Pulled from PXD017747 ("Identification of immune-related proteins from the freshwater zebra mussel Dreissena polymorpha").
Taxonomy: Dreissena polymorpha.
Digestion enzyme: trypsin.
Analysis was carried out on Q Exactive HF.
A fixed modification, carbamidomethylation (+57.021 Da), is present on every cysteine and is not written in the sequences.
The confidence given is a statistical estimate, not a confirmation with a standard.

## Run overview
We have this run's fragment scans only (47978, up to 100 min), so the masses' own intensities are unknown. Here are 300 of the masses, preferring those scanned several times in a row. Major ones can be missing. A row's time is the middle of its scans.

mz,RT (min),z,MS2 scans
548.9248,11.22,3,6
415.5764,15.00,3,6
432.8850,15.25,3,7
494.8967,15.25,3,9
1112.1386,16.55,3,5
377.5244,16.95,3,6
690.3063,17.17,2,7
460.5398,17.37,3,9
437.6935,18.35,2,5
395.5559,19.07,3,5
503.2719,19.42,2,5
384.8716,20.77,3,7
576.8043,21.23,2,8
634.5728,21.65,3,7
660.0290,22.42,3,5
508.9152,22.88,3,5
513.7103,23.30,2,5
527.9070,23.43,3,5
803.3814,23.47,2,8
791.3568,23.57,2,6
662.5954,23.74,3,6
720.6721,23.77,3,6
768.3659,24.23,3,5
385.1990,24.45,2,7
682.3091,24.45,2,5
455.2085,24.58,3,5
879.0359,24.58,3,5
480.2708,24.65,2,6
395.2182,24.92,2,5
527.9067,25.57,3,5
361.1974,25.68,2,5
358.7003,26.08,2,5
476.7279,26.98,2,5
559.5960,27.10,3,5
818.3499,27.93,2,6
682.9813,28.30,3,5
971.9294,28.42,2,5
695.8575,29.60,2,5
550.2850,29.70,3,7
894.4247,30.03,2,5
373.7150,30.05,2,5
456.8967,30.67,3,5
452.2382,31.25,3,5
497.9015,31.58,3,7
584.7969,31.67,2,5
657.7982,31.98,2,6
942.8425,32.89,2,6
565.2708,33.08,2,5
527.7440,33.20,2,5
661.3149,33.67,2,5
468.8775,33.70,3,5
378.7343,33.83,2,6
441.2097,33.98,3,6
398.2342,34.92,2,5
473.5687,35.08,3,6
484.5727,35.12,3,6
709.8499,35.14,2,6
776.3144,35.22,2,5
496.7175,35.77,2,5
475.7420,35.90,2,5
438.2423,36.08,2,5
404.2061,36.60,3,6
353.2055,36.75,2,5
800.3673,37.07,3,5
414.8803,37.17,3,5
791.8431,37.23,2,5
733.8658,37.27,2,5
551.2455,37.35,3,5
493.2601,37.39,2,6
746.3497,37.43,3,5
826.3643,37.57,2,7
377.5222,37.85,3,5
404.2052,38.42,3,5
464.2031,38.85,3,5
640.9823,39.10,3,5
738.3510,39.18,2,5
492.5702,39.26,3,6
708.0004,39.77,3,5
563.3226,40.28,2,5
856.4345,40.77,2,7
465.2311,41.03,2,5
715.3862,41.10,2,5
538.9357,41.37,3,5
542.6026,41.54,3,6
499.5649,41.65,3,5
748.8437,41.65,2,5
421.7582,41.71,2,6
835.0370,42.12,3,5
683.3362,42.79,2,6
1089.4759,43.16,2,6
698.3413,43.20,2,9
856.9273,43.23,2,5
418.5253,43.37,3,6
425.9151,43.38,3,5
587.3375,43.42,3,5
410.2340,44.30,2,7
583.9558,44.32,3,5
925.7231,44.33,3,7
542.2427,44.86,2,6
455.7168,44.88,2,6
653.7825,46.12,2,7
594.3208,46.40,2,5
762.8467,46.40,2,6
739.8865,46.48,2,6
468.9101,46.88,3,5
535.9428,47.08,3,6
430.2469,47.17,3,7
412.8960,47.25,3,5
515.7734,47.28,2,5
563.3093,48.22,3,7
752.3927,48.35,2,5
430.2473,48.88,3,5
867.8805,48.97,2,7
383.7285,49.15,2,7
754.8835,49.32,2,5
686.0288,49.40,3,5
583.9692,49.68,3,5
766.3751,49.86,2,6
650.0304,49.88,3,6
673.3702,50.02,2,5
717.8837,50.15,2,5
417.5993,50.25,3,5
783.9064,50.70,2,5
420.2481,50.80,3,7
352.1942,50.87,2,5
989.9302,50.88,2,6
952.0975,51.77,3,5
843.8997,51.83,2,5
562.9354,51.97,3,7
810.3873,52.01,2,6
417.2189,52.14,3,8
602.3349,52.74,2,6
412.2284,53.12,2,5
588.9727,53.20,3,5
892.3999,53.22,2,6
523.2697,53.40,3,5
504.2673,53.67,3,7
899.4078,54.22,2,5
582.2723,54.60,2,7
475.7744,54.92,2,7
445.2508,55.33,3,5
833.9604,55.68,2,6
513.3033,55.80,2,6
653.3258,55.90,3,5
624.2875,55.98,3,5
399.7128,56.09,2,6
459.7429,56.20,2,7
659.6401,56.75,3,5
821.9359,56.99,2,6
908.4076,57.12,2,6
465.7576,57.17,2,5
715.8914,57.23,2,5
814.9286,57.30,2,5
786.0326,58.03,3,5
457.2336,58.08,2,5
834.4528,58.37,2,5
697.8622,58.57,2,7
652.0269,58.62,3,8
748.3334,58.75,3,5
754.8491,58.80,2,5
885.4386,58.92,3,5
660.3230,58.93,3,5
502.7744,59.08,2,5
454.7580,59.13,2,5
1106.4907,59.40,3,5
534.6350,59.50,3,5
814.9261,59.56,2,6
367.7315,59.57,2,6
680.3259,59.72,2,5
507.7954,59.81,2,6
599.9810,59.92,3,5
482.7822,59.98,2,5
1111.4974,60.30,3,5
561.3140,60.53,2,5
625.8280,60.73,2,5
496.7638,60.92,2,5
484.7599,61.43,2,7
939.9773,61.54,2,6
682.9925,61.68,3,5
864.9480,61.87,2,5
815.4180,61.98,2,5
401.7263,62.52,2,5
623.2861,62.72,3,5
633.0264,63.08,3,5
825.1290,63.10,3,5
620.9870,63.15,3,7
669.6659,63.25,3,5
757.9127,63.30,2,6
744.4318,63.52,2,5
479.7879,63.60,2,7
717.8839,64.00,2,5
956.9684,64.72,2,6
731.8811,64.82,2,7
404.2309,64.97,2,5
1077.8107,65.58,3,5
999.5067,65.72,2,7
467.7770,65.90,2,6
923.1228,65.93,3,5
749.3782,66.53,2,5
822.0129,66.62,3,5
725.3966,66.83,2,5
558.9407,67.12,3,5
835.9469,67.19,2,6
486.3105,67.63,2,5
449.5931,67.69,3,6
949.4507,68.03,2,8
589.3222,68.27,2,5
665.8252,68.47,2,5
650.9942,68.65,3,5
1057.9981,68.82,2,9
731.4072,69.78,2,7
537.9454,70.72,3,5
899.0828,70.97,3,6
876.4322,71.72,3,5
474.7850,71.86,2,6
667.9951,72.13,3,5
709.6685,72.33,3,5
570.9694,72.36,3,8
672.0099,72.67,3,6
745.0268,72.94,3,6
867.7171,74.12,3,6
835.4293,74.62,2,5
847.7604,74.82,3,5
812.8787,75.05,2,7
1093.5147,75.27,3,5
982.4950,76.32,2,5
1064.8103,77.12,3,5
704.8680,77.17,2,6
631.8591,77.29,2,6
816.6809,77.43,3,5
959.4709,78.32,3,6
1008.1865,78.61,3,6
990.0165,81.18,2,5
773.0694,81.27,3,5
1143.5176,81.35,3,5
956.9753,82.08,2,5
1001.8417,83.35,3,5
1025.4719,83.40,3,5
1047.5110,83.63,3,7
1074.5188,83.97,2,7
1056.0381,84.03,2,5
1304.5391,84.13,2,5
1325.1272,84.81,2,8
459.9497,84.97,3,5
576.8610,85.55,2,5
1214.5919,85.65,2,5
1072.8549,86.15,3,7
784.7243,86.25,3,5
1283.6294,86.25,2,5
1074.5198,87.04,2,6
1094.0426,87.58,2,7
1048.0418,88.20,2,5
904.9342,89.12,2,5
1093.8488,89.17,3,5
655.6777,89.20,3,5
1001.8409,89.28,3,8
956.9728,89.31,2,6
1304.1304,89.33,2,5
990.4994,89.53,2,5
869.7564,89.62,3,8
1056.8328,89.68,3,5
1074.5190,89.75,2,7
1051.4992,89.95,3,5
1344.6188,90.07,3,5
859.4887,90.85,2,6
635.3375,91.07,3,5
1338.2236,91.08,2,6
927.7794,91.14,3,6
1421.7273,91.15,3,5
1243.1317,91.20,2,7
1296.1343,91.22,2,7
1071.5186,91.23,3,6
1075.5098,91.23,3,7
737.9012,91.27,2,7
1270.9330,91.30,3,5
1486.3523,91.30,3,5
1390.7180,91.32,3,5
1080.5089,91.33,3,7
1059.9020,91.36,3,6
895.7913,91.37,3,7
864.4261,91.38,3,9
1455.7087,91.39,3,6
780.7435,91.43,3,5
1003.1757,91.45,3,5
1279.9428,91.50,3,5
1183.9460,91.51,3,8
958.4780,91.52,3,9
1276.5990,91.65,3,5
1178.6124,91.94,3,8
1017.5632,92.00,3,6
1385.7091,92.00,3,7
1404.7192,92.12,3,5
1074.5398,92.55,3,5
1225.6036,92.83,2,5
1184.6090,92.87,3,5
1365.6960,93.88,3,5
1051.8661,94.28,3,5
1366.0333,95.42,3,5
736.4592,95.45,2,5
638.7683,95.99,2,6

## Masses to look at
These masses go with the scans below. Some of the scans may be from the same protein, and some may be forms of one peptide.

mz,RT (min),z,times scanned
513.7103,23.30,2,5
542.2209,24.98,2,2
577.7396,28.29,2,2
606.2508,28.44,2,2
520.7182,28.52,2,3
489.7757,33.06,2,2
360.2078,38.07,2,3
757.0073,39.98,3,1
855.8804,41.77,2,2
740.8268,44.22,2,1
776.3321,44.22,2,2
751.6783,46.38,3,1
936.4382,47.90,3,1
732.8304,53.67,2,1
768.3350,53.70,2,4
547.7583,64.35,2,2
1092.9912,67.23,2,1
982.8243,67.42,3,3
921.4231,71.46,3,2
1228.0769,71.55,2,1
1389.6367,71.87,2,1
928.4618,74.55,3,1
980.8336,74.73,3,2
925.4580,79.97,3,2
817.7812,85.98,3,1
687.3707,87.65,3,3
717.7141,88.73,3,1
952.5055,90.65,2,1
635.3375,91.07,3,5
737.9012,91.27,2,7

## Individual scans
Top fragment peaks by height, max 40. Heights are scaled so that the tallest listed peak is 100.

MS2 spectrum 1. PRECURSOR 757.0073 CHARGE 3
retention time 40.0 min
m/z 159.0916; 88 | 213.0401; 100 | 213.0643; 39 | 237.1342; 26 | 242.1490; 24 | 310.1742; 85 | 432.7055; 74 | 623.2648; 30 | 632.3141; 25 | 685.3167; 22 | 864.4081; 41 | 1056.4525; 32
Ions assigned: 159.0916 -> Imm-W; 242.1490 -> b2; 310.1742 -> y2; 432.7055 -> b7²⁺; 685.3167 -> y5-CH4SO; 864.4081 -> b7; 1056.4525 -> y8-CH4SO
First choice: IQHGYHQWVNEQM[Oxidation]YEYK
How sure: 0.90
Other candidates: none
From: C-type lectin domain-containing protein (DPMN_099169, A0A9D4LF39)

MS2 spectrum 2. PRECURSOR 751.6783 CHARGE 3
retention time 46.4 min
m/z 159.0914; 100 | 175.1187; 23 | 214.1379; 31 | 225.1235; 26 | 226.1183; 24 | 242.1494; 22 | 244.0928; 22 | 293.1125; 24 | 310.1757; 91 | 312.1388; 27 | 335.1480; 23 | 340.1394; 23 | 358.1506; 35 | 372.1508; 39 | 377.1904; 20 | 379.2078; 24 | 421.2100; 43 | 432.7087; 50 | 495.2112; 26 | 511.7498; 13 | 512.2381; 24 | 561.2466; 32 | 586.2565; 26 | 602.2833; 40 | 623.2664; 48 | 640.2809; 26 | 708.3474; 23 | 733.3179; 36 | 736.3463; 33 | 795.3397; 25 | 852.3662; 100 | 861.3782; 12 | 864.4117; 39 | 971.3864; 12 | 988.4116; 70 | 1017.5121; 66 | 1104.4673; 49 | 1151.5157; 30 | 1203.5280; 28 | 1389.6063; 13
Against scan 1, the neutral mass is about 15.99 Da lighter. Shared peaks include scan 1's b2, b7, b7²⁺ and y2.
Ions assigned: 159.0914 -> Imm-W; 225.1235 -> b2-NH3; 242.1494 -> b2; 244.0928 -> internal NE; 293.1125 -> internal YE; 310.1757 -> y2; 358.1506 -> internal HGY; 372.1508 -> internal NEQ; 379.2078 -> b3; 421.2100 -> y3-H2O; 432.7087 -> b7²⁺; 495.2112 -> internal HGYH; 602.2833 -> y4; 733.3179 -> y5; 736.3463 -> b6; 861.3782 -> y6; 864.4117 -> b7; 1104.4673 -> y8; 1203.5280 -> y9; 1389.6063 -> y10
First choice: IQHGYHQWVNEQMYEYK
How sure: 0.99
Other candidates: none
From: C-type lectin domain-containing protein (DPMN_099169, A0A9D4LF39)

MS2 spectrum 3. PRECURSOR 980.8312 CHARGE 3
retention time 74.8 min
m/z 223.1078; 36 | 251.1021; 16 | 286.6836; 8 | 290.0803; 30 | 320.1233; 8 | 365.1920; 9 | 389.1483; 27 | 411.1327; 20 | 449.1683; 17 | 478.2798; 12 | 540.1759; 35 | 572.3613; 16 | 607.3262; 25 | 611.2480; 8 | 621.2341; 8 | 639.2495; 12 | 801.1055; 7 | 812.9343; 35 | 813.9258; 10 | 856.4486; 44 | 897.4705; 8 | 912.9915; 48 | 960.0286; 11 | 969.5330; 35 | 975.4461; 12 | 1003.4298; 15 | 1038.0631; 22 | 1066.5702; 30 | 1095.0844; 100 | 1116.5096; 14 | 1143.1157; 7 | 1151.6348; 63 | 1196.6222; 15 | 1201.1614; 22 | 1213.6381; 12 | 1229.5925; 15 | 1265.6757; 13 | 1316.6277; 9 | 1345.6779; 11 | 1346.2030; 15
Ions assigned: 286.6836 -> y5²⁺; 572.3613 -> y5; 1003.4298 -> b9; 1116.5096 -> b10; 1229.5925 -> b11; 1316.6277 -> b12
First choice: AYCEVLGGH[Oxidation]LLSPVSHSMAAAAEGALRR selected as M+1
How sure: 0.45
Other candidates: none
From: C-type lectin domain-containing protein (DPMN_099169, A0A9D4LF39), if the peptide is right

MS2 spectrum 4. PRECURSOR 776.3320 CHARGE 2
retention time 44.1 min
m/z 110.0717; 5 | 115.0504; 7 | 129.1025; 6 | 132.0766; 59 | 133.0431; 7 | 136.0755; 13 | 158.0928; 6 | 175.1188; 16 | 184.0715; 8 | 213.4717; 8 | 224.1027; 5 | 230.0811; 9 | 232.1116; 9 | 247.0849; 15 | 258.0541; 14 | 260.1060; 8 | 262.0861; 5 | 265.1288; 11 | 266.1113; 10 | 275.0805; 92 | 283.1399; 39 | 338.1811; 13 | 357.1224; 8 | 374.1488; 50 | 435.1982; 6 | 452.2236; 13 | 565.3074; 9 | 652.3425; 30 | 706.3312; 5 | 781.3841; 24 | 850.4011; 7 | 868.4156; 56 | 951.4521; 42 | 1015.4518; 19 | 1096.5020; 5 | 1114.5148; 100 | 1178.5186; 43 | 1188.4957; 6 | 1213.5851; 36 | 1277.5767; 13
Ions assigned: 133.0431 -> Imm-C(cam); 136.0755 -> Imm-Y; 158.0928 -> y1-NH3; 175.1188 -> y1; 232.1116 -> internal CV-CO; 247.0849 -> a2; 258.0541 -> b2-NH3; 260.1060 -> internal CV; 275.0805 -> b2; 338.1811 -> y2; 357.1224 -> b3-NH3; 374.1488 -> b3; 435.1982 -> y3-NH3; 452.2236 -> y3; 565.3074 -> y4; 652.3425 -> y5; 781.3841 -> y6; 850.4011 -> y7-H2O; 868.4156 -> y7; 951.4521 -> y8-CH4SO; 1015.4518 -> y8; 1114.5148 -> y9-CH4SO; 1178.5186 -> y9; 1213.5851 -> y10-CH4SO; 1277.5767 -> y10
First choice: NCVYM[Oxidation]SESLNYR
How sure: 0.99
Other candidates: none
From: C-type lectin domain-containing protein (DPMN_099169, A0A9D4LF39)

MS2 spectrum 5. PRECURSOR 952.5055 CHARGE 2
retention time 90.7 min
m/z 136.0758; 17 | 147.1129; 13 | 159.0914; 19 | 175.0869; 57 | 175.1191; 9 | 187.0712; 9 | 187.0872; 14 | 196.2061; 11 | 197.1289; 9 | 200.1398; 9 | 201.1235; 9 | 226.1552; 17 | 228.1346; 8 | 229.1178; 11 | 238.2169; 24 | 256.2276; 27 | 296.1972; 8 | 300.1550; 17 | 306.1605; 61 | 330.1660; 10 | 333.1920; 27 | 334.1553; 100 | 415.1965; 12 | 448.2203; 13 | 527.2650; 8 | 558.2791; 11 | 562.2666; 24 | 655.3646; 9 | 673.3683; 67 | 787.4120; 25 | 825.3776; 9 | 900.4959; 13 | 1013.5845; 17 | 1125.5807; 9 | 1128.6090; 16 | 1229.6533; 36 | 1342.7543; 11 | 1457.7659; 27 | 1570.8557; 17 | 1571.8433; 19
Ions assigned: 147.1129 -> y1; 159.0914 -> Imm-W; 200.1398 -> internal LN-CO; 201.1235 -> internal LD-CO; 226.1552 -> internal PK; 228.1346 -> internal LN; 229.1178 -> internal LD; 306.1605 -> a2; 330.1660 -> internal DIT; 333.1920 -> y2; 334.1553 -> b2; 415.1965 -> internal WLD; 448.2203 -> y3; 527.2650 -> internal PKDW; 562.2666 -> b4; 673.3683 -> y5; 787.4120 -> y6; 900.4959 -> y7; 1013.5845 -> y8; 1128.6090 -> y9; 1229.6533 -> y10; 1457.7659 -> y12; 1570.8557 -> y13
First choice: FWLDITDLLNPKDWK
How sure: 0.50
Other candidates: FWIDITDLLNPKDWK, 0.50
From: C-type lectin domain-containing protein (DPMN_099169, A0A9D4LF39)

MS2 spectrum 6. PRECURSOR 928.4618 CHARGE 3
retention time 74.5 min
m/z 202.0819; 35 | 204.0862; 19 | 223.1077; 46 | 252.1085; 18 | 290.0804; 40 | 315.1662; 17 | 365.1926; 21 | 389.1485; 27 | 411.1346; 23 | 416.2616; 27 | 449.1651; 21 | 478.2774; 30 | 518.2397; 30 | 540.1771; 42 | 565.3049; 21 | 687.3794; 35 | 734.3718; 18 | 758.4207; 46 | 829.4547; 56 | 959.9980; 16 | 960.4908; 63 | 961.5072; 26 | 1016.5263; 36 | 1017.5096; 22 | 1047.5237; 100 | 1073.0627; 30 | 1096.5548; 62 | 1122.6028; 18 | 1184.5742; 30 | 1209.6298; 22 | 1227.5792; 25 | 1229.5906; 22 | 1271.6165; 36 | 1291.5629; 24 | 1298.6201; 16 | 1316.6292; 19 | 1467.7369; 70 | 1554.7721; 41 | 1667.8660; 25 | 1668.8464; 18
Ions assigned: no assignments
First choice: unknown

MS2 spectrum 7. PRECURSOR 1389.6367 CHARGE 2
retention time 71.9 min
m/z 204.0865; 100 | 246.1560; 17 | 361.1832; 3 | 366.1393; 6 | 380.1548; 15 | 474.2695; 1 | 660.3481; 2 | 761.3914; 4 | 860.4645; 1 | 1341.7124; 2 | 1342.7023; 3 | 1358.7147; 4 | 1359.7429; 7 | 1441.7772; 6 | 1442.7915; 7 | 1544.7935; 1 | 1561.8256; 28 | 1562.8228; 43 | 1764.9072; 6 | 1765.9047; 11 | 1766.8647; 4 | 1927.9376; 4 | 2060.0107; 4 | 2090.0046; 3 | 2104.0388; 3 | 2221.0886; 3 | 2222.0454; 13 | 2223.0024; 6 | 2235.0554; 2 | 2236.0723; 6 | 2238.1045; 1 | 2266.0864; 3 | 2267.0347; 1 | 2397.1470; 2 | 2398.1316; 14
Ions assigned: 204.0865 -> ox HexNAc; 246.1560 -> y2; 361.1832 -> y3; 366.1393 -> ox HexHexNAc; 474.2695 -> y4; 660.3481 -> y5; 761.3914 -> y6; 860.4645 -> y7; 1561.8256 -> Y1; 1562.8228 -> Y1 iso1; 1764.9072 -> Y2; 1765.9047 -> Y2 iso1
First choice: TVALNVTWIDAR, glycosylated (about 1420 Da of glycan, composition uncertain)
How sure: 0.90
Other candidates: none
From: C-type lectin domain-containing protein (DPMN_099169, A0A9D4LF39)

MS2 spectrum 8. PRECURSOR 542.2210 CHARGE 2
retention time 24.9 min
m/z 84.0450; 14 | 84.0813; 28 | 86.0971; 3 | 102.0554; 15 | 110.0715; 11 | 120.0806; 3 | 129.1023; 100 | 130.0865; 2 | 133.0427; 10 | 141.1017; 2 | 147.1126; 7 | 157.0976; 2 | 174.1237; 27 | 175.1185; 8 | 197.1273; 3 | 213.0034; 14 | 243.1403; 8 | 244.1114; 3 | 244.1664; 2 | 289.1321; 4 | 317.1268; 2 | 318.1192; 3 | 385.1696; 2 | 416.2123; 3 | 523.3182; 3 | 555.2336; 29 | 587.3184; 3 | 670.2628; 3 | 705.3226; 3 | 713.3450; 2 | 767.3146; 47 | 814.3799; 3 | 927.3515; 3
Ions assigned: 129.1023 -> a2; 133.0427 -> Imm-C(cam); 157.0976 -> b2; 175.1185 -> y1; 289.1321 -> a3; 317.1268 -> b3; 318.1192 -> y2-NH3; 555.2336 -> y4; 670.2628 -> y5; 767.3146 -> y6; 927.3515 -> y7
First choice: GVCPDGYCR
How sure: 0.99
Other candidates: none
From: a variant or close relative of C-type lectin domain-containing protein (DPMN_099169, A0A9D4LF39)

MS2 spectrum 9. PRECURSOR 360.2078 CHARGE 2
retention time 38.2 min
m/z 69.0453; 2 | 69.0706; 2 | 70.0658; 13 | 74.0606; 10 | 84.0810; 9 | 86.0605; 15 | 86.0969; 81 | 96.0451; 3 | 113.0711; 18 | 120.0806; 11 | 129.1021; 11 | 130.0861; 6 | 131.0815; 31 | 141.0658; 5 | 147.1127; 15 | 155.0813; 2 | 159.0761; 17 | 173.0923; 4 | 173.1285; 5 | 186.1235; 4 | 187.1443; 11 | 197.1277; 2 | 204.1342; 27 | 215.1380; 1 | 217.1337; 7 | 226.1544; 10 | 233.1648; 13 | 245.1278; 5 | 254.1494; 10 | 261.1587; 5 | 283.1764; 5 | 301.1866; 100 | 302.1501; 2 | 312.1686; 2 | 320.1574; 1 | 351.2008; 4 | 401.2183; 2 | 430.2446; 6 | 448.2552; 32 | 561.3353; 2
Ions assigned: 70.0658 -> Imm-P; 74.0606 -> Imm-T; 84.0810 -> Imm-K-NH3; 86.0969 -> Imm-L/I; 120.0806 -> Imm-F; 129.1021 -> y1-H2O; 130.0861 -> y1-NH3; 131.0815 -> a2; 141.0658 -> b2-H2O; 147.1127 -> y1; 155.0813 -> internal PG; 159.0761 -> b2; 186.1235 -> y2-H2O; 187.1443 -> internal TI-CO; 197.1277 -> internal TI-H2O; 204.1342 -> y2; 215.1380 -> internal TI; 217.1337 -> internal FP-CO; 233.1648 -> internal IF-CO; 245.1278 -> internal FP; 254.1494 -> b3-H2O; 261.1587 -> internal IF; 283.1764 -> y3-H2O; 301.1866 -> y3; 302.1501 -> internal FPG; 351.2008 -> p-H2O²⁺; 401.2183 -> b4-H2O; 430.2446 -> y4-H2O; 448.2552 -> y4; 561.3353 -> y5
First choice: GTIFPGK
How sure: 0.99
Other candidates: none
From: C-type lectin domain-containing protein (DPMN_099169, A0A9D4LF39)

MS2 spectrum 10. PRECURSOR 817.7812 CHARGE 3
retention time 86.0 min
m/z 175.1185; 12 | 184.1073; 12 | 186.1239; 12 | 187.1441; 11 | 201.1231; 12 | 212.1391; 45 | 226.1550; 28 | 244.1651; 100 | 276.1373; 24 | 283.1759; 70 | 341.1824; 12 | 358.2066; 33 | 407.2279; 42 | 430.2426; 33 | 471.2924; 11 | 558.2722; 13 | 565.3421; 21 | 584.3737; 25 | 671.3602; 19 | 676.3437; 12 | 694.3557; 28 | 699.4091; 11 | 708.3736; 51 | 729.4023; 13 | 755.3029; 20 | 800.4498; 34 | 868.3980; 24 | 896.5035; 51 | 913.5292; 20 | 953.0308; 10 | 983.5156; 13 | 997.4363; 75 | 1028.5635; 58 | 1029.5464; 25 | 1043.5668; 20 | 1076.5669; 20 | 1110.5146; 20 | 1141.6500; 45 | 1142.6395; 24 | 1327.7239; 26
Ions assigned: 186.1239 -> internal KG; 212.1391 -> b2-CH4SO; 226.1550 -> y2-H2O; 244.1651 -> y2; 276.1373 -> b2; 283.1759 -> internal PGK; 341.1824 -> y3-NH3; 358.2066 -> y3; 430.2426 -> internal FPGK; 471.2924 -> y4; 584.3737 -> y5; 676.3437 -> b6-H2O; 694.3557 -> b6; 699.4091 -> y6; 729.4023 -> internal PGKFWL; 800.4498 -> y7; 896.5035 -> y8-NH3; 913.5292 -> y8; 1028.5635 -> y9; 1141.6500 -> y10; 1327.7239 -> y11
First choice: M[Oxidation]KGTIFPGKFWLDITDLLNPK selected as M+1
How sure: 0.65
Other candidates: M[Oxidation]KGTIFPGKFWIDITDLLNPK selected as M+1, 0.30
From: C-type lectin domain-containing protein (DPMN_099169, A0A9D4LF39)

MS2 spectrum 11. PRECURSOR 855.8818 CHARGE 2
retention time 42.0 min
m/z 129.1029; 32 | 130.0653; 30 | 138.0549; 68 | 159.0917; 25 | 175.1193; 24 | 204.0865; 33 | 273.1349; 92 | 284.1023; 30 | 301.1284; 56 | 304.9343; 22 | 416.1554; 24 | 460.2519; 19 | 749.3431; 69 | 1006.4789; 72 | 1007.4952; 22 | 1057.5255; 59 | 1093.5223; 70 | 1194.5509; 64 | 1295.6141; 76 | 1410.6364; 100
Ions assigned: 159.0917 -> Imm-W; 175.1193 -> y1; 273.1349 -> a2; 284.1023 -> b2-NH3; 301.1284 -> b2; 416.1554 -> b3; 749.3431 -> y7; 1006.4789 -> y10; 1093.5223 -> y11; 1194.5509 -> y12; 1295.6141 -> y13; 1410.6364 -> y14
First choice: NWDTTSGTVTSEEGAR
How sure: 0.90
Other candidates: none
From: a variant or close relative of C-type lectin domain-containing protein (DPMN_099169, A0A9D4LF39)

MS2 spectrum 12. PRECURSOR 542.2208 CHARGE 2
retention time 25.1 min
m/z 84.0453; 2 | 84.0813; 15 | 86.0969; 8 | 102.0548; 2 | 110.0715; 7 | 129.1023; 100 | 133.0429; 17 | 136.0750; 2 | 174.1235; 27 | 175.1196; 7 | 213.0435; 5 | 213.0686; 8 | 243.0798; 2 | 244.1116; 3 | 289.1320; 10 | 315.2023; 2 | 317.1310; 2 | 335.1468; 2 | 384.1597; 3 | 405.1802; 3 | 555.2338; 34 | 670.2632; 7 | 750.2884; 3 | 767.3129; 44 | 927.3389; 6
Same precursor as scan 8 and at about the same time. Recurring here: scan 8's b3, y1, y4, y5, y6 and y7.
Ions assigned: 129.1023 -> a2; 133.0429 -> Imm-C(cam); 136.0750 -> Imm-Y; 175.1196 -> y1; 289.1320 -> a3; 317.1310 -> b3; 335.1468 -> y2; 384.1597 -> y6²⁺; 555.2338 -> y4; 670.2632 -> y5; 750.2884 -> y6-NH3; 767.3129 -> y6; 927.3389 -> y7
First choice: GVCPDGYCR
How sure: 0.99
Other candidates: none
From: a variant or close relative of C-type lectin domain-containing protein (DPMN_099169, A0A9D4LF39)

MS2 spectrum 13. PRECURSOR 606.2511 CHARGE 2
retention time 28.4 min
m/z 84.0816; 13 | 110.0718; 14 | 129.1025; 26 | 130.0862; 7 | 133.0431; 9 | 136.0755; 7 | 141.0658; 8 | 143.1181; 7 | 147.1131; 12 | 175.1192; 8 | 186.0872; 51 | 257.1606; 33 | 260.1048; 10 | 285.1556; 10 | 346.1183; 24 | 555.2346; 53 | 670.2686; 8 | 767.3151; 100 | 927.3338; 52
Ions assigned: 133.0431 -> Imm-C(cam); 136.0755 -> Imm-Y; 175.1192 -> y1; 186.0872 -> b3; 257.1606 -> a4; 260.1048 -> internal VC; 285.1556 -> b4; 555.2346 -> y4; 767.3151 -> y6
First choice: GGAVCPDGYCR
How sure: 0.99
Other candidates: none
From: C-type lectin domain-containing protein (DPMN_099169, A0A9D4LF39)

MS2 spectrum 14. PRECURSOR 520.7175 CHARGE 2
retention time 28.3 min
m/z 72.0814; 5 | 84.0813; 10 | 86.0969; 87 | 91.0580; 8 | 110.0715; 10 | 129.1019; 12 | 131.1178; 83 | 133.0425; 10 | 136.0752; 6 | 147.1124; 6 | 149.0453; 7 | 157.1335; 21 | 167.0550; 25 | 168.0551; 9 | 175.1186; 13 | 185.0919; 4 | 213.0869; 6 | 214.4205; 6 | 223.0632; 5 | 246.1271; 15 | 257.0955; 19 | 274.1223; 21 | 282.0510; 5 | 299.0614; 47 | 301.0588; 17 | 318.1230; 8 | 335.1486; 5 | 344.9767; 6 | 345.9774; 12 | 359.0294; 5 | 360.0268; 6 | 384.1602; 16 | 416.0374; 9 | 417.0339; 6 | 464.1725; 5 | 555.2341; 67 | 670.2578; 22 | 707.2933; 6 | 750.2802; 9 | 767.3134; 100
Ions assigned: 86.0969 -> Imm-L/I; 133.0425 -> Imm-C(cam); 136.0752 -> Imm-Y; 175.1186 -> y1; 185.0919 -> internal PD-CO; 213.0869 -> internal PD; 246.1271 -> a2; 274.1223 -> b2; 318.1230 -> y2-NH3; 335.1486 -> y2; 384.1602 -> y6²⁺; 464.1725 -> y7²⁺; 555.2341 -> y4; 670.2578 -> y5; 750.2802 -> y6-NH3; 767.3134 -> y6
First choice: LCPDGYCR
How sure: 0.99
Other candidates: none
From: a variant or close relative of C-type lectin domain-containing protein (DPMN_099169, A0A9D4LF39)

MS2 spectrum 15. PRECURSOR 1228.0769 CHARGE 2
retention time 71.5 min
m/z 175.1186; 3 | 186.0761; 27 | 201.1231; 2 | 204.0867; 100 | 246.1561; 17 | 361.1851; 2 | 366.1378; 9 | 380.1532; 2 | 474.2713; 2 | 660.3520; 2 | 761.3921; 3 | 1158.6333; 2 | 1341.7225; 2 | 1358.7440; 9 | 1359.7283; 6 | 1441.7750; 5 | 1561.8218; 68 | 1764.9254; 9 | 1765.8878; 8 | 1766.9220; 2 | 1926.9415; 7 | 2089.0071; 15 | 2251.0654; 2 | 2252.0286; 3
Ions assigned: 175.1186 -> y1; 186.0761 -> ox HexNAc-H2O; 201.1231 -> b2; 204.0867 -> ox HexNAc; 246.1561 -> y2; 361.1851 -> y3; 366.1378 -> ox HexHexNAc; 474.2713 -> y4; 660.3520 -> y5; 761.3921 -> y6; 1158.6333 -> y10; 1358.7440 -> Y0; 1561.8218 -> Y1; 1764.9254 -> Y2; 1926.9415 -> Y3; 2089.0071 -> Y4; 2251.0654 -> Y5
First choice: TVALN[Glycan:HexNAc3Hex3]VTWIDAR selected as M+1
How sure: 0.90
Other candidates: none
From: C-type lectin domain-containing protein (DPMN_099169, A0A9D4LF39)

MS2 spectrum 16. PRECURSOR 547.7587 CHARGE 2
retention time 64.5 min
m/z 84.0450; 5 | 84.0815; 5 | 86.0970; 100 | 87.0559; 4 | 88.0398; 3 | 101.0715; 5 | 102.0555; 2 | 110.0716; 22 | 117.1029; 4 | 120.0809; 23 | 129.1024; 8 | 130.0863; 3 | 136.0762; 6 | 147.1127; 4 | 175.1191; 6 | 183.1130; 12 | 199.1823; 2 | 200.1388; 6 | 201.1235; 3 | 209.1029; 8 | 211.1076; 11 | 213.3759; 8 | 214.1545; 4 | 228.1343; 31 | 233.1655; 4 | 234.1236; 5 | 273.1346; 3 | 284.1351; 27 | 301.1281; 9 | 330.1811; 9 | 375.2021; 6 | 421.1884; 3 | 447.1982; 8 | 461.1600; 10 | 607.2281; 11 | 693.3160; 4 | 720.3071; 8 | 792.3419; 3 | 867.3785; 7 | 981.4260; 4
Ions assigned: 86.0970 -> Imm-L/I; 87.0559 -> Imm-N; 110.0716 -> Imm-H; 120.0809 -> Imm-F; 136.0762 -> Imm-Y; 200.1388 -> a2; 209.1029 -> internal HA; 211.1076 -> b2-NH3; 228.1343 -> b2; 273.1346 -> internal YH-CO; 284.1351 -> y3; 301.1281 -> internal YH; 375.2021 -> b3; 421.1884 -> internal FLC; 447.1982 -> y4; 461.1600 -> internal CYH; 607.2281 -> y5; 720.3071 -> y6; 867.3785 -> y7; 981.4260 -> y8
First choice: INFLCYHAG
How sure: 0.50
Other candidates: LNFLCYHAG, 0.50
From: C-type lectin domain-containing protein (DPMN_099169, A0A9D4LF39)

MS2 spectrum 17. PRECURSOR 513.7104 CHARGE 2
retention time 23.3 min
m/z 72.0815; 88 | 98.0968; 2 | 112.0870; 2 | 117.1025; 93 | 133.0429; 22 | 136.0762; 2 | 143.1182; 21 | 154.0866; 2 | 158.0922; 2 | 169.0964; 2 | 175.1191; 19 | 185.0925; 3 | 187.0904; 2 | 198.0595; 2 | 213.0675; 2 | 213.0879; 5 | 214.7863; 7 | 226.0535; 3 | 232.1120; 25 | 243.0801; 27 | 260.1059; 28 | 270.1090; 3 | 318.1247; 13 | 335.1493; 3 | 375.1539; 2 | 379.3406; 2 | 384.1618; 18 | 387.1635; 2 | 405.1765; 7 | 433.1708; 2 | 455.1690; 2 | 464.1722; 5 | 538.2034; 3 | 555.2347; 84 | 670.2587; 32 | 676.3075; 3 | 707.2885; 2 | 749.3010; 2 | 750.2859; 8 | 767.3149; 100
Against scan 12, the neutral mass is about 57.02 Da lighter. Recurring here: scan 12's y1, y2, y4, y5, y6 and y6²⁺. Moved by the same mass: scan 12's b3 to 260.1059 (b2 here).
Ions assigned: 72.0815 -> Imm-V; 112.0870 -> Imm-R-NH3; 133.0429 -> Imm-C(cam); 136.0762 -> Imm-Y; 158.0922 -> y1-NH3; 175.1191 -> y1; 185.0925 -> internal PD-CO; 213.0879 -> internal PD; 232.1120 -> a2; 260.1059 -> b2; 270.1090 -> internal PDG; 318.1247 -> y2-NH3; 335.1493 -> y2; 375.1539 -> y6-H2O²⁺; 384.1618 -> y6²⁺; 433.1708 -> internal PDGY; 455.1690 -> y7-H2O²⁺; 464.1722 -> y7²⁺; 538.2034 -> y4-NH3; 555.2347 -> y4; 670.2587 -> y5; 749.3010 -> y6-H2O; 750.2859 -> y6-NH3; 767.3149 -> y6
First choice: VCPDGYCR
How sure: 0.99
Other candidates: none
From: C-type lectin domain-containing protein (DPMN_099169, A0A9D4LF39)

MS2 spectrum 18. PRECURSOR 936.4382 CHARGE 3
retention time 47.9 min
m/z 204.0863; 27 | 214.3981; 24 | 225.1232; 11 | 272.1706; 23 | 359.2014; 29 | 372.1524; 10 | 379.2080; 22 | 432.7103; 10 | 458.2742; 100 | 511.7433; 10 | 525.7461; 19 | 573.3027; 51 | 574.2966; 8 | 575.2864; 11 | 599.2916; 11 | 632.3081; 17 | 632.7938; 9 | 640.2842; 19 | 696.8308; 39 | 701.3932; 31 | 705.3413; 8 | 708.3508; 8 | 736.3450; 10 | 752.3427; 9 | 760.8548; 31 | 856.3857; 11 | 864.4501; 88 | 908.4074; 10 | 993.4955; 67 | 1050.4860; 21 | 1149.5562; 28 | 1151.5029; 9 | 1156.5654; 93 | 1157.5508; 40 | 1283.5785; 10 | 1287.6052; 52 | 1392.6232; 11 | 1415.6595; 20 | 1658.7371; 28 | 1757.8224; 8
Relative to scan 2, the neutral mass is about 554.28 Da heavier. Recurring here: scan 2's b3, b6 and b7²⁺. Shifted by that mass: that scan's y2 to 864.4501 (y7 here), y4 to 1156.5654 (y9 here), y5 to 1287.6052 (y10 here), y6 to 1415.6595 (y11 here), y8 to 1658.7371 (y13 here).
Ions assigned: 225.1232 -> b2-NH3; 272.1706 -> y2; 359.2014 -> y3; 372.1524 -> internal NEQ; 379.2080 -> b3; 432.7103 -> b7²⁺; 458.2742 -> y4; 525.7461 -> b8²⁺; 573.3027 -> y5; 575.2864 -> b9²⁺; 599.2916 -> b5; 632.3081 -> b10²⁺; 696.8308 -> b11²⁺; 701.3932 -> y6; 736.3450 -> b6; 752.3427 -> b12-NH3²⁺; 760.8548 -> b12²⁺; 864.4501 -> y7; 993.4955 -> y8; 1050.4860 -> b8; 1149.5562 -> b9; 1156.5654 -> y9; 1283.5785 -> y20²⁺; 1287.6052 -> y10; 1392.6232 -> b11; 1415.6595 -> y11; 1658.7371 -> y13; 1757.8224 -> y14
First choice: IQHGYHQWVNEQMYEYKDVSPR
How sure: 0.99
Other candidates: none
From: a variant or close relative of C-type lectin domain-containing protein (DPMN_099169, A0A9D4LF39)

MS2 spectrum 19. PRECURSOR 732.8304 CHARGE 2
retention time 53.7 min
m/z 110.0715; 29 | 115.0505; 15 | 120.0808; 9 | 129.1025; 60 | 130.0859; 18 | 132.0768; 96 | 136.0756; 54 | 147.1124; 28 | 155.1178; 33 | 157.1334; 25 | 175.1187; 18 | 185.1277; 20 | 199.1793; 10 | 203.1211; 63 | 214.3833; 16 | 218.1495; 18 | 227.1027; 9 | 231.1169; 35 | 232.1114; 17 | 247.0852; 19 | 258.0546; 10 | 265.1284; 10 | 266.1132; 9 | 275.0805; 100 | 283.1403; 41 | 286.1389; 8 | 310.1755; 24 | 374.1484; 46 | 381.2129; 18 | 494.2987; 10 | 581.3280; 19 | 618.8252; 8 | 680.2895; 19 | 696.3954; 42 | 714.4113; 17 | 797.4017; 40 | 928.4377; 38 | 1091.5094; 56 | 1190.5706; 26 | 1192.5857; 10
Ions assigned: 129.1025 -> y1-H2O; 130.0859 -> y1-NH3; 136.0756 -> Imm-Y; 147.1124 -> y1; 157.1334 -> internal LA-CO; 185.1277 -> internal LA; 247.0852 -> a2; 258.0546 -> b2-NH3; 275.0805 -> b2; 310.1755 -> y2; 374.1484 -> b3; 381.2129 -> y3; 494.2987 -> y4; 581.3280 -> y5; 797.4017 -> y7; 928.4377 -> y8; 1091.5094 -> y9; 1190.5706 -> y10
First choice: NCVYMSESLAYK
How sure: 0.99
Other candidates: none
From: a variant or close relative of C-type lectin domain-containing protein (DPMN_099169, A0A9D4LF39)

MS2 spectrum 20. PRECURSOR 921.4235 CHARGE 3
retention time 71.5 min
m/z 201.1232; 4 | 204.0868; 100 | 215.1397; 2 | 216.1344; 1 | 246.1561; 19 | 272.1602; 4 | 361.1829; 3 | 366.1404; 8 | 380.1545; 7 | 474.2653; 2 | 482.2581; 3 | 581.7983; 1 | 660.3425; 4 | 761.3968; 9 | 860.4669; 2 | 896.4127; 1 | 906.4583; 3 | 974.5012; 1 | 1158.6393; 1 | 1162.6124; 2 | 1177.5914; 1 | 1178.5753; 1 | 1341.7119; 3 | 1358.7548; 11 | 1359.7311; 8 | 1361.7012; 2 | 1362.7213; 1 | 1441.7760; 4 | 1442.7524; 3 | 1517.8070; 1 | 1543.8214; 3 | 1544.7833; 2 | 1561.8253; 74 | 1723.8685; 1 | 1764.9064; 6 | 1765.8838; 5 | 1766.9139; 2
Ions assigned: 201.1232 -> b2; 204.0868 -> ox HexNAc; 246.1561 -> y2; 272.1602 -> b3; 361.1829 -> y3; 366.1404 -> ox HexHexNAc; 474.2653 -> y4; 482.2581 -> b5-NH3; 660.3425 -> y5; 761.3968 -> y6; 860.4669 -> y7; 974.5012 -> y8; 1158.6393 -> y10; 1358.7548 -> Y0; 1561.8253 -> Y1; 1764.9064 -> Y2
First choice: TVALNVTWIDAR, glycosylated (about 1404 Da of glycan, composition uncertain)
How sure: 0.90
Other candidates: none
From: C-type lectin domain-containing protein (DPMN_099169, A0A9D4LF39)

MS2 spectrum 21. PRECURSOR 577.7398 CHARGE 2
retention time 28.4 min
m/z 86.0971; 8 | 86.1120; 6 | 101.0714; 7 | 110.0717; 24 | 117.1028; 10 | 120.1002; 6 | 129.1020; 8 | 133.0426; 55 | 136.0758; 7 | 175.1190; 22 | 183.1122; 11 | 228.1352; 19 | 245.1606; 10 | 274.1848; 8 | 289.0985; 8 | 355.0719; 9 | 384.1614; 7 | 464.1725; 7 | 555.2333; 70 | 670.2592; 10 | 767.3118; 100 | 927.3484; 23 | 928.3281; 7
Relative to scan 13, this peptide measures about 57.02 Da lighter. The peaks in common include scan 13's y1, y4 and y6. Shifted by that mass: scan 13's b4 to 228.1352 (b3 here).
Ions assigned: 101.0714 -> a2; 133.0426 -> Imm-C(cam); 136.0758 -> Imm-Y; 175.1190 -> y1; 228.1352 -> b3; 384.1614 -> y6²⁺; 464.1725 -> y7²⁺; 555.2333 -> y4; 670.2592 -> y5; 767.3118 -> y6; 927.3484 -> y7
First choice: GAVCPDGYCR
How sure: 0.99
Other candidates: none
From: C-type lectin domain-containing protein (DPMN_099169, A0A9D4LF39)

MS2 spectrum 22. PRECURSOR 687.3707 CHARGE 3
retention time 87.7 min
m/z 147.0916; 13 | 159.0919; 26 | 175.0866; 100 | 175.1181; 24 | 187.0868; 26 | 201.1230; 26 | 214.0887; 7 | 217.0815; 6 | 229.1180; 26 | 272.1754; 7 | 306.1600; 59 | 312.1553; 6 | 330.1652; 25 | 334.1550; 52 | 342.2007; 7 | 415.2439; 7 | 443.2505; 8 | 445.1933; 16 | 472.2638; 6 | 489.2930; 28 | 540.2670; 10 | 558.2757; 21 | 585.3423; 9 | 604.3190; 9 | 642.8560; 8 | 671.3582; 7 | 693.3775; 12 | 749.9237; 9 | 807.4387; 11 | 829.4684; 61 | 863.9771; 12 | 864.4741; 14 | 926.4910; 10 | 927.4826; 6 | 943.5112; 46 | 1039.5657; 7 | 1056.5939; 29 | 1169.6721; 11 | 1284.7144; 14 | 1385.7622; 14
Ions assigned: 159.0919 -> Imm-W; 175.1181 -> y1; 201.1230 -> internal LD-CO; 217.0815 -> internal TD; 229.1180 -> internal LD; 306.1600 -> a2; 312.1553 -> internal DIT-H2O; 330.1652 -> internal DIT; 334.1550 -> b2; 342.2007 -> internal LDI; 443.2505 -> internal LDIT; 445.1933 -> internal DITD; 472.2638 -> y7²⁺; 489.2930 -> y3; 585.3423 -> y9²⁺; 604.3190 -> y4; 642.8560 -> y10²⁺; 693.3775 -> y11²⁺; 749.9237 -> y12²⁺; 807.4387 -> y13²⁺; 829.4684 -> y6; 863.9771 -> y14²⁺; 864.4741 -> y14²⁺ iso1; 926.4910 -> y7-NH3; 943.5112 -> y7; 1039.5657 -> y8-NH3; 1056.5939 -> y8; 1169.6721 -> y9; 1284.7144 -> y10; 1385.7622 -> y11
First choice: FWLDITDLLNPKDWKR
How sure: 0.50
Other candidates: FWIDITDLLNPKDWKR, 0.50
From: C-type lectin domain-containing protein (DPMN_099169, A0A9D4LF39)

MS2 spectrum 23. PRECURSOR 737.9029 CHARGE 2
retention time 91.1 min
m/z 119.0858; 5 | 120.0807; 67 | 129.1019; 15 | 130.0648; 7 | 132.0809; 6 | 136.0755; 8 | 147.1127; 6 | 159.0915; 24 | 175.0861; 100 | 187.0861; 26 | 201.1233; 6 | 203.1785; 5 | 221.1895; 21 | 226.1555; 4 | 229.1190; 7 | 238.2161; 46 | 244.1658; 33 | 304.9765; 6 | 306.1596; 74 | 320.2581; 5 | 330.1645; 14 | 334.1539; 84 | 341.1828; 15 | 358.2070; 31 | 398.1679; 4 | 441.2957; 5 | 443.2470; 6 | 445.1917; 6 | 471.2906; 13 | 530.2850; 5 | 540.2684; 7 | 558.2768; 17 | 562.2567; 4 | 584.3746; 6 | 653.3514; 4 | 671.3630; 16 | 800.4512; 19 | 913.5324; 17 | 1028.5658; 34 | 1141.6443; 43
Ions assigned: 120.0807 -> Imm-F; 129.1019 -> y1-H2O; 147.1127 -> y1; 159.0915 -> Imm-W; 201.1233 -> internal LD-CO; 226.1555 -> y2-H2O; 229.1190 -> internal LD; 244.1658 -> y2; 306.1596 -> a2; 330.1645 -> internal DIT; 334.1539 -> b2; 341.1828 -> y3-NH3; 358.2070 -> y3; 443.2470 -> internal LDIT; 445.1917 -> internal DITD; 471.2906 -> y4; 584.3746 -> y5; 800.4512 -> y7; 913.5324 -> y8; 1028.5658 -> y9; 1141.6443 -> y10
First choice: FWLDITDLLNPK
How sure: 0.50
Other candidates: FWIDITDLLNPK, 0.50
From: C-type lectin domain-containing protein (DPMN_099169, A0A9D4LF39)

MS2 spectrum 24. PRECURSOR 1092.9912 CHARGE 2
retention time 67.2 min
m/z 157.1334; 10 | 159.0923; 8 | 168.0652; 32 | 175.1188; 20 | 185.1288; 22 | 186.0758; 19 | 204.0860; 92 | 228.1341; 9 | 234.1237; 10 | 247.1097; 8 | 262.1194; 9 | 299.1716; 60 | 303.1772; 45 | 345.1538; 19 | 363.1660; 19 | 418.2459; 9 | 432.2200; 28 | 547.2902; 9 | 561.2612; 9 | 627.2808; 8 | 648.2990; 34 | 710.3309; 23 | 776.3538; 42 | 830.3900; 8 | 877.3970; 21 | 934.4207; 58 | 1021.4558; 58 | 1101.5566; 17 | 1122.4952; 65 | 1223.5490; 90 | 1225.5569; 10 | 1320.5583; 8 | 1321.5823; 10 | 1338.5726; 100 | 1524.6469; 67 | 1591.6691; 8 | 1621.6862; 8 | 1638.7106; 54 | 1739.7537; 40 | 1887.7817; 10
Ions assigned: 157.1334 -> a2; 159.0923 -> Imm-W; 175.1188 -> y1; 185.1288 -> b2; 228.1341 -> internal LN; 234.1237 -> internal NF-CO; 262.1194 -> internal NF; 299.1716 -> b3; 303.1772 -> y3; 345.1538 -> internal NFT-H2O; 363.1660 -> internal NFT; 432.2200 -> y4; 547.2902 -> b5; 561.2612 -> y5; 648.2990 -> y6; 776.3538 -> y8; 830.3900 -> b7-NH3; 877.3970 -> y9; 934.4207 -> y10; 1021.4558 -> y11; 1122.4952 -> y12; 1223.5490 -> y13; 1320.5583 -> y14-H2O; 1338.5726 -> y14; 1524.6469 -> y15; 1621.6862 -> y16-NH3; 1638.7106 -> y16; 1739.7537 -> y17
First choice: ALNFTNWDTTSGTGASEEGAR
How sure: 0.99
Other candidates: none
From: C-type lectin domain-containing protein (DPMN_099169, A0A9D4LF39)

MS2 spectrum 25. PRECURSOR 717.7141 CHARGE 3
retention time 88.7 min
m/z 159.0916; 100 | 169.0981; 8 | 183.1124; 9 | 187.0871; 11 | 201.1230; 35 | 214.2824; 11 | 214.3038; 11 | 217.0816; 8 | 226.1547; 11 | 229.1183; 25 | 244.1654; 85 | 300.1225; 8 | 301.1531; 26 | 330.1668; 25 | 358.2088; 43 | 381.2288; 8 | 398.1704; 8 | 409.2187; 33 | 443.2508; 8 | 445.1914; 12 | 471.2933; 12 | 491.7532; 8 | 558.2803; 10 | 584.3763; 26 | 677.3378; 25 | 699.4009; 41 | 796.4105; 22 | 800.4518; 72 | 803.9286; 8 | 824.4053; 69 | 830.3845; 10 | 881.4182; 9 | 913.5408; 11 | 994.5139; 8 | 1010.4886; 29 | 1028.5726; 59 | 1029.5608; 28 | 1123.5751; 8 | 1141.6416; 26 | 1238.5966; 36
Ions assigned: 159.0916 -> Imm-W; 201.1230 -> internal LD-CO; 217.0816 -> internal TD; 226.1547 -> y2-H2O; 229.1183 -> internal LD; 244.1654 -> y2; 330.1668 -> b7-H2O²⁺; 358.2088 -> y3; 409.2187 -> b4; 443.2508 -> internal LDIT; 445.1914 -> internal DITD; 471.2933 -> y4; 584.3763 -> y5; 677.3378 -> b7; 699.4009 -> y6; 796.4105 -> a8; 800.4518 -> y7; 824.4053 -> b8; 913.5408 -> y8; 1010.4886 -> b9; 1028.5726 -> y9; 1123.5751 -> b10; 1141.6416 -> y10; 1238.5966 -> b11
First choice: GTIHPGNFWLDITDLLNPK
How sure: 0.99
Other candidates: none
From: a variant or close relative of C-type lectin domain-containing protein (DPMN_099169, A0A9D4LF39)

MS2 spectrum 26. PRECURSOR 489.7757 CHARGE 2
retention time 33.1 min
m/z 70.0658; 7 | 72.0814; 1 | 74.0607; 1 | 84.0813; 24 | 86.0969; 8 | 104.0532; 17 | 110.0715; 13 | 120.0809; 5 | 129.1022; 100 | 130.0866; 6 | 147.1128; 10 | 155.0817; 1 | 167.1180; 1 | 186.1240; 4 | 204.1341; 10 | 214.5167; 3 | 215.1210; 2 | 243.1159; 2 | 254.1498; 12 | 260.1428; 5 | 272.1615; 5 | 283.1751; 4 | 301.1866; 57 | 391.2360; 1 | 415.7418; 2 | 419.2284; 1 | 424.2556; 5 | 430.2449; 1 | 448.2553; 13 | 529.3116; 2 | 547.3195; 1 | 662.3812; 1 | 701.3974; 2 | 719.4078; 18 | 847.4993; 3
Against scan 9, the neutral mass is about 259.14 Da heavier. The peaks in common include that scan's y1, y2, y3 and y4.
Ions assigned: 70.0658 -> Imm-P; 74.0607 -> Imm-T; 84.0813 -> Imm-K-NH3; 86.0969 -> Imm-L/I; 104.0532 -> Imm-M; 120.0809 -> Imm-F; 129.1022 -> y1-H2O; 130.0866 -> y1-NH3; 147.1128 -> y1; 155.0817 -> internal PG; 186.1240 -> y2-H2O; 204.1341 -> y2; 243.1159 -> b2-NH3; 254.1498 -> internal GTI-H2O; 260.1428 -> b2; 272.1615 -> internal GTI; 283.1751 -> y3-H2O; 301.1866 -> y3; 415.7418 -> y8-NH3²⁺; 419.2284 -> internal GTIF; 424.2556 -> y8²⁺; 430.2449 -> y4-H2O; 448.2553 -> y4; 662.3812 -> y6; 701.3974 -> y7-H2O; 719.4078 -> y7; 847.4993 -> y8
First choice: MKGTIFPGK
How sure: 0.99
Other candidates: none
From: C-type lectin domain-containing protein (DPMN_099169, A0A9D4LF39)

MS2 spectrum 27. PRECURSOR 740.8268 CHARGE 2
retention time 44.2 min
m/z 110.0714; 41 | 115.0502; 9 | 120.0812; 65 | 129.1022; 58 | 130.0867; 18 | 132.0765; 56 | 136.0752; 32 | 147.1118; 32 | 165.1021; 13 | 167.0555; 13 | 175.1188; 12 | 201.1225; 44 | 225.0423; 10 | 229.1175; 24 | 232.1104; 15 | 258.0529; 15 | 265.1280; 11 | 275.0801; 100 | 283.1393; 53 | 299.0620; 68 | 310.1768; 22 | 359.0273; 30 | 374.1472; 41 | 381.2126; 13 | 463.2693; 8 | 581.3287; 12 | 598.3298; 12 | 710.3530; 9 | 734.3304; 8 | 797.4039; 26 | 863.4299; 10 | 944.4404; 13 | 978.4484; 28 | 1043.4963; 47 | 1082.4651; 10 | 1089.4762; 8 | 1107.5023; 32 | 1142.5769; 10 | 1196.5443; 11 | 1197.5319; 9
Compared with scan 19, this peptide measures about 15.99 Da heavier. The peaks in common include scan 19's b2, b3, y1, y2, y3, y5 and y7. Shifted by that mass: that scan's y8 to 944.4404, y9 to 1107.5023.
Ions assigned: 129.1022 -> y1-H2O; 130.0867 -> y1-NH3; 136.0752 -> Imm-Y; 147.1118 -> y1; 258.0529 -> b2-NH3; 275.0801 -> b2; 310.1768 -> y2; 374.1472 -> b3; 381.2126 -> y3; 581.3287 -> y5; 797.4039 -> y7; 944.4404 -> y8; 1043.4963 -> y9-CH4SO; 1107.5023 -> y9; 1142.5769 -> y10-CH4SO
First choice: NCVYM[Oxidation]SESLAYK
How sure: 0.99
Other candidates: none
From: a variant or close relative of C-type lectin domain-containing protein (DPMN_099169, A0A9D4LF39)

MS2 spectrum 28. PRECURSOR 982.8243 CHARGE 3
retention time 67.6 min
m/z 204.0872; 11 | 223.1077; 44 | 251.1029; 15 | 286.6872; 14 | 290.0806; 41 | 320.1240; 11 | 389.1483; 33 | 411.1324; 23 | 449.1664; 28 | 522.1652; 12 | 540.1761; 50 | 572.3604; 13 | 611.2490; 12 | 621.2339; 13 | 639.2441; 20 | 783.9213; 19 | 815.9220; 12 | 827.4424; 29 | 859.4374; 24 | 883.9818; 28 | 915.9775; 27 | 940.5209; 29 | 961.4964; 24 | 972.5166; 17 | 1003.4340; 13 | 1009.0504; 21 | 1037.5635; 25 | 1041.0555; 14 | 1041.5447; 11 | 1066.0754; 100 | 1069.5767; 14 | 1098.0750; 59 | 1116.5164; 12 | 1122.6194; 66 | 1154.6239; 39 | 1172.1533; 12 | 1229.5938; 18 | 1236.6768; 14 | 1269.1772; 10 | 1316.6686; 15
Ions assigned: 223.1077 -> a2; 251.1029 -> b2; 286.6872 -> y5²⁺; 290.0806 -> internal CE; 389.1483 -> internal CEV; 411.1324 -> b3; 522.1652 -> b4-H2O; 540.1761 -> b4; 572.3604 -> y5; 611.2490 -> a5; 621.2339 -> b5-H2O; 639.2441 -> b5; 783.9213 -> y16-CH4SO²⁺; 815.9220 -> y16²⁺; 827.4424 -> y17-CH4SO²⁺; 859.4374 -> y17²⁺; 883.9818 -> y18-CH4SO²⁺; 915.9775 -> y18²⁺; 940.5209 -> y19-CH4SO²⁺; 961.4964 -> p-CH4SO³⁺; 972.5166 -> y19²⁺; 1003.4340 -> b9; 1009.0504 -> y20-CH4SO²⁺; 1037.5635 -> y21-CH4SO²⁺; 1041.0555 -> y20²⁺; 1066.0754 -> y22-CH4SO²⁺; 1069.5767 -> y21²⁺; 1098.0750 -> y22²⁺; 1116.5164 -> b10; 1122.6194 -> y23-CH4SO²⁺; 1154.6239 -> y23²⁺; 1229.5938 -> b11
First choice: SYCEVLGGHLLSPVSQSM[Oxidation]AAAAEGALRR
How sure: 0.90
Other candidates: none
From: a variant or close relative of C-type lectin domain-containing protein (DPMN_099169, A0A9D4LF39)

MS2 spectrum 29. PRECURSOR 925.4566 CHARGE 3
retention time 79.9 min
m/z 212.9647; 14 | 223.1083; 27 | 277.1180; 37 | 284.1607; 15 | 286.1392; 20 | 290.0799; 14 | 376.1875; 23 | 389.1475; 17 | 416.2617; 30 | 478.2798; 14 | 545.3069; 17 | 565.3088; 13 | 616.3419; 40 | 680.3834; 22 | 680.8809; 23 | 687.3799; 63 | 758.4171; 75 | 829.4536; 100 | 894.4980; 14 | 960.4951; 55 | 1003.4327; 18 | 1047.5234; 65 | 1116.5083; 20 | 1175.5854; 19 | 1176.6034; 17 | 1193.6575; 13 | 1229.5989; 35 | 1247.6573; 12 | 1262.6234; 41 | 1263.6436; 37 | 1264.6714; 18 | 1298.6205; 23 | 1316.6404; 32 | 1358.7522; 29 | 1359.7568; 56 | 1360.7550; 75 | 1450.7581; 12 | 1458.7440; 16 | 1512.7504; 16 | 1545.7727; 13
Against scan 28, the neutral mass is about 172.10 Da lighter. Shared peaks include scan 28's b9, b10 and b11.
Ions assigned: 223.1083 -> a2; 284.1607 -> internal SPV; 290.0799 -> internal CE; 389.1475 -> internal CEV; 416.2617 -> y4; 545.3069 -> y5; 616.3419 -> y6; 687.3799 -> y7; 758.4171 -> y8; 829.4536 -> y9; 960.4951 -> y10; 1003.4327 -> b9; 1047.5234 -> y11; 1116.5083 -> b10; 1175.5854 -> y12; 1229.5989 -> b11; 1262.6234 -> y13; 1298.6205 -> b12-H2O; 1316.6404 -> b12; 1458.7440 -> y15; 1512.7504 -> b14; 1545.7727 -> y16
First choice: SYCEVLGGHLLSPVSQSMAAAAEGALR
How sure: 0.99
Other candidates: none
From: a variant or close relative of C-type lectin domain-containing protein (DPMN_099169, A0A9D4LF39)

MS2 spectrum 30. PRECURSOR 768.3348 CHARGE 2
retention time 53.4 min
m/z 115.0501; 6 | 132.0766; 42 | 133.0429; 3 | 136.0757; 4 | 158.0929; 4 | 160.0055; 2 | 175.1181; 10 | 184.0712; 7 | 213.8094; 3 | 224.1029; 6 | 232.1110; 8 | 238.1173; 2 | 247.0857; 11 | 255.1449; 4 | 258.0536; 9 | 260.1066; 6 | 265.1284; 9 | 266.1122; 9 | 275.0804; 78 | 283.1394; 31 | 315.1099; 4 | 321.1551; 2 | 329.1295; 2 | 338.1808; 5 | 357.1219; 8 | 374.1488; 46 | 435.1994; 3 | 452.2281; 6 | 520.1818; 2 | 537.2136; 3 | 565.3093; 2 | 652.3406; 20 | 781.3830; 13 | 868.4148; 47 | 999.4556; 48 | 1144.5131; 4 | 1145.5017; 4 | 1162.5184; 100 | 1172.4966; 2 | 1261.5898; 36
Against scan 4, the neutral mass is about 15.99 Da lighter. Shared peaks include scan 4's b3, y1, y2, y3, y4, y5, y6 and y7. Shifted by that mass: scan 4's y8 to 999.4556, y9 to 1162.5184, y10 to 1261.5898.
Ions assigned: 133.0429 -> Imm-C(cam); 136.0757 -> Imm-Y; 158.0929 -> y1-NH3; 175.1181 -> y1; 232.1110 -> internal CV-CO; 247.0857 -> a2; 258.0536 -> b2-NH3; 260.1066 -> internal CV; 275.0804 -> b2; 321.1551 -> y2-NH3; 338.1808 -> y2; 357.1219 -> b3-NH3; 374.1488 -> b3; 435.1994 -> y3-NH3; 452.2281 -> y3; 520.1818 -> b4-NH3; 537.2136 -> b4; 565.3093 -> y4; 652.3406 -> y5; 781.3830 -> y6; 868.4148 -> y7; 999.4556 -> y8; 1144.5131 -> y9-H2O; 1145.5017 -> y9-NH3; 1162.5184 -> y9; 1261.5898 -> y10
First choice: NCVYMSESLNYR
How sure: 0.99
Other candidates: none
From: C-type lectin domain-containing protein (DPMN_099169, A0A9D4LF39)

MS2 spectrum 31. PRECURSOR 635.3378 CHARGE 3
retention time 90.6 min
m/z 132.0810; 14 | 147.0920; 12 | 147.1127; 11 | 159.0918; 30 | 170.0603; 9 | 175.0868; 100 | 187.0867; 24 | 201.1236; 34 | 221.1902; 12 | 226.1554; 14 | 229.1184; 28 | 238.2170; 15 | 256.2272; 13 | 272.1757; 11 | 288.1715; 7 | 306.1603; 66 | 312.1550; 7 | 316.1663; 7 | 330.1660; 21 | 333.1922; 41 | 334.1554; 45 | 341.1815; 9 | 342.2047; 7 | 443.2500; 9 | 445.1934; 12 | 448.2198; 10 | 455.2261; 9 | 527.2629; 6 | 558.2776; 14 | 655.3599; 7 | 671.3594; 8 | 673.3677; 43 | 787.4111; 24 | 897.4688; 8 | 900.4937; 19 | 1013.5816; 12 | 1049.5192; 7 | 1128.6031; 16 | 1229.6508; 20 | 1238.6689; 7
Ions assigned: 147.1127 -> y1; 159.0918 -> Imm-W; 201.1236 -> internal LD-CO; 226.1554 -> internal PK; 229.1184 -> internal LD; 306.1603 -> a2; 312.1550 -> internal DIT-H2O; 316.1663 -> y2-NH3; 330.1660 -> internal DIT; 333.1922 -> y2; 334.1554 -> b2; 341.1815 -> internal PKD; 342.2047 -> internal LDI; 443.2500 -> internal LDIT; 445.1934 -> internal DITD; 448.2198 -> y3; 455.2261 -> internal NPKD; 527.2629 -> internal PKDW; 655.3599 -> y5-H2O; 673.3677 -> y5; 787.4111 -> y6; 900.4937 -> y7; 1013.5816 -> y8; 1128.6031 -> y9; 1229.6508 -> y10
First choice: FWLDITDLLNPKDWK
How sure: 0.50
Other candidates: FWIDITDLLNPKDWK, 0.50
From: C-type lectin domain-containing protein (DPMN_099169, A0A9D4LF39)

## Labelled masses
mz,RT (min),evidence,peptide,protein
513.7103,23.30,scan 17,VCPDGYCR,C-type lectin domain-containing protein (A0A9D4LF39)
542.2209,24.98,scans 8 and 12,GVCPDGYCR,a variant or close relative of C-type lectin domain-containing protein (A0A9D4LF39)
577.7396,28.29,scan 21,GAVCPDGYCR,C-type lectin domain-containing protein (A0A9D4LF39)
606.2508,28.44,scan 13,GGAVCPDGYCR,C-type lectin domain-containing protein (A0A9D4LF39)
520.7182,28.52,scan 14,LCPDGYCR,a variant or close relative of C-type lectin domain-containing protein (A0A9D4LF39)
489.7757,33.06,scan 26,MKGTIFPGK,C-type lectin domain-containing protein (A0A9D4LF39)
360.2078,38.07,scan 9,GTIFPGK,C-type lectin domain-containing protein (A0A9D4LF39)
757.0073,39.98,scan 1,IQHGYHQWVNEQM[Oxidation]YEYK,C-type lectin domain-containing protein (A0A9D4LF39)
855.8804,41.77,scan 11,NWDTTSGTVTSEEGAR,a variant or close relative of C-type lectin domain-containing protein (A0A9D4LF39)
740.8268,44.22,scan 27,NCVYM[Oxidation]SESLAYK,a variant or close relative of C-type lectin domain-containing protein (A0A9D4LF39)
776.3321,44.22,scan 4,NCVYM[Oxidation]SESLNYR,C-type lectin domain-containing protein (A0A9D4LF39)
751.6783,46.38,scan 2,IQHGYHQWVNEQMYEYK,C-type lectin domain-containing protein (A0A9D4LF39)
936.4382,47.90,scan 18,IQHGYHQWVNEQMYEYKDVSPR,a variant or close relative of C-type lectin domain-containing protein (A0A9D4LF39)
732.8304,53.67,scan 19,NCVYMSESLAYK,a variant or close relative of C-type lectin domain-containing protein (A0A9D4LF39)
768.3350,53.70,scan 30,NCVYMSESLNYR,C-type lectin domain-containing protein (A0A9D4LF39)
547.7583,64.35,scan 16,INFLCYHAG (I or L uncertain),C-type lectin domain-containing protein (A0A9D4LF39)
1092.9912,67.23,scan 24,ALNFTNWDTTSGTGASEEGAR,C-type lectin domain-containing protein (A0A9D4LF39)
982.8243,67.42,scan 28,SYCEVLGGHLLSPVSQSM[Oxidation]AAAAEGALRR,a variant or close relative of C-type lectin domain-containing protein (A0A9D4LF39)
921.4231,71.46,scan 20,"TVALNVTWIDAR, glycosylated (about 1404 Da of glycan, composition uncertain)",C-type lectin domain-containing protein (A0A9D4LF39)
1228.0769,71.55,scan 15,TVALN[Glycan:HexNAc3Hex3]VTWIDAR selected as M+1,C-type lectin domain-containing protein (A0A9D4LF39)
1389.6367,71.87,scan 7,TVALNVTWIDAR plus an N-glycan near 1420 Da; its composition is open,C-type lectin domain-containing protein (A0A9D4LF39)
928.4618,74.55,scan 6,unassigned,-
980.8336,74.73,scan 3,AYCEVLGGH[Oxidation]LLSPVSHSMAAAAEGALRR selected as M+1 (only a guess),"C-type lectin domain-containing protein (A0A9D4LF39), if the peptide is right"
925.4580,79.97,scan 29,SYCEVLGGHLLSPVSQSMAAAAEGALR,a variant or close relative of C-type lectin domain-containing protein (A0A9D4LF39)
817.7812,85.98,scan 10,M[Oxidation]KGTIFPGKFWLDITDLLNPK selected as M+1 (I or L uncertain),C-type lectin domain-containing protein (A0A9D4LF39)
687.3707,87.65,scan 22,FWLDITDLLNPKDWKR (I or L uncertain),C-type lectin domain-containing protein (A0A9D4LF39)
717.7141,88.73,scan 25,GTIHPGNFWLDITDLLNPK,a variant or close relative of C-type lectin domain-containing protein (A0A9D4LF39)
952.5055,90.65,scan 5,FWLDITDLLNPKDWK (I or L uncertain),C-type lectin domain-containing protein (A0A9D4LF39)
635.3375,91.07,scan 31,FWLDITDLLNPKDWK (I or L uncertain),C-type lectin domain-containing protein (A0A9D4LF39)
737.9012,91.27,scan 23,FWLDITDLLNPK (I or L uncertain),C-type lectin domain-containing protein (A0A9D4LF39)

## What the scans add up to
- Scans 1, 2, 4, 5, 7, 8, 9, 10, 11, 12, 13, 14, 15, 16, 17, 18, 19, 20, 21, 22, 23, 24, 25, 26, 27, 28, 29, 30 and 31: 22 peptides of C-type lectin domain-containing protein (DPMN_099169, A0A9D4LF39) or of its close relatives. Scan 3 may belong here too.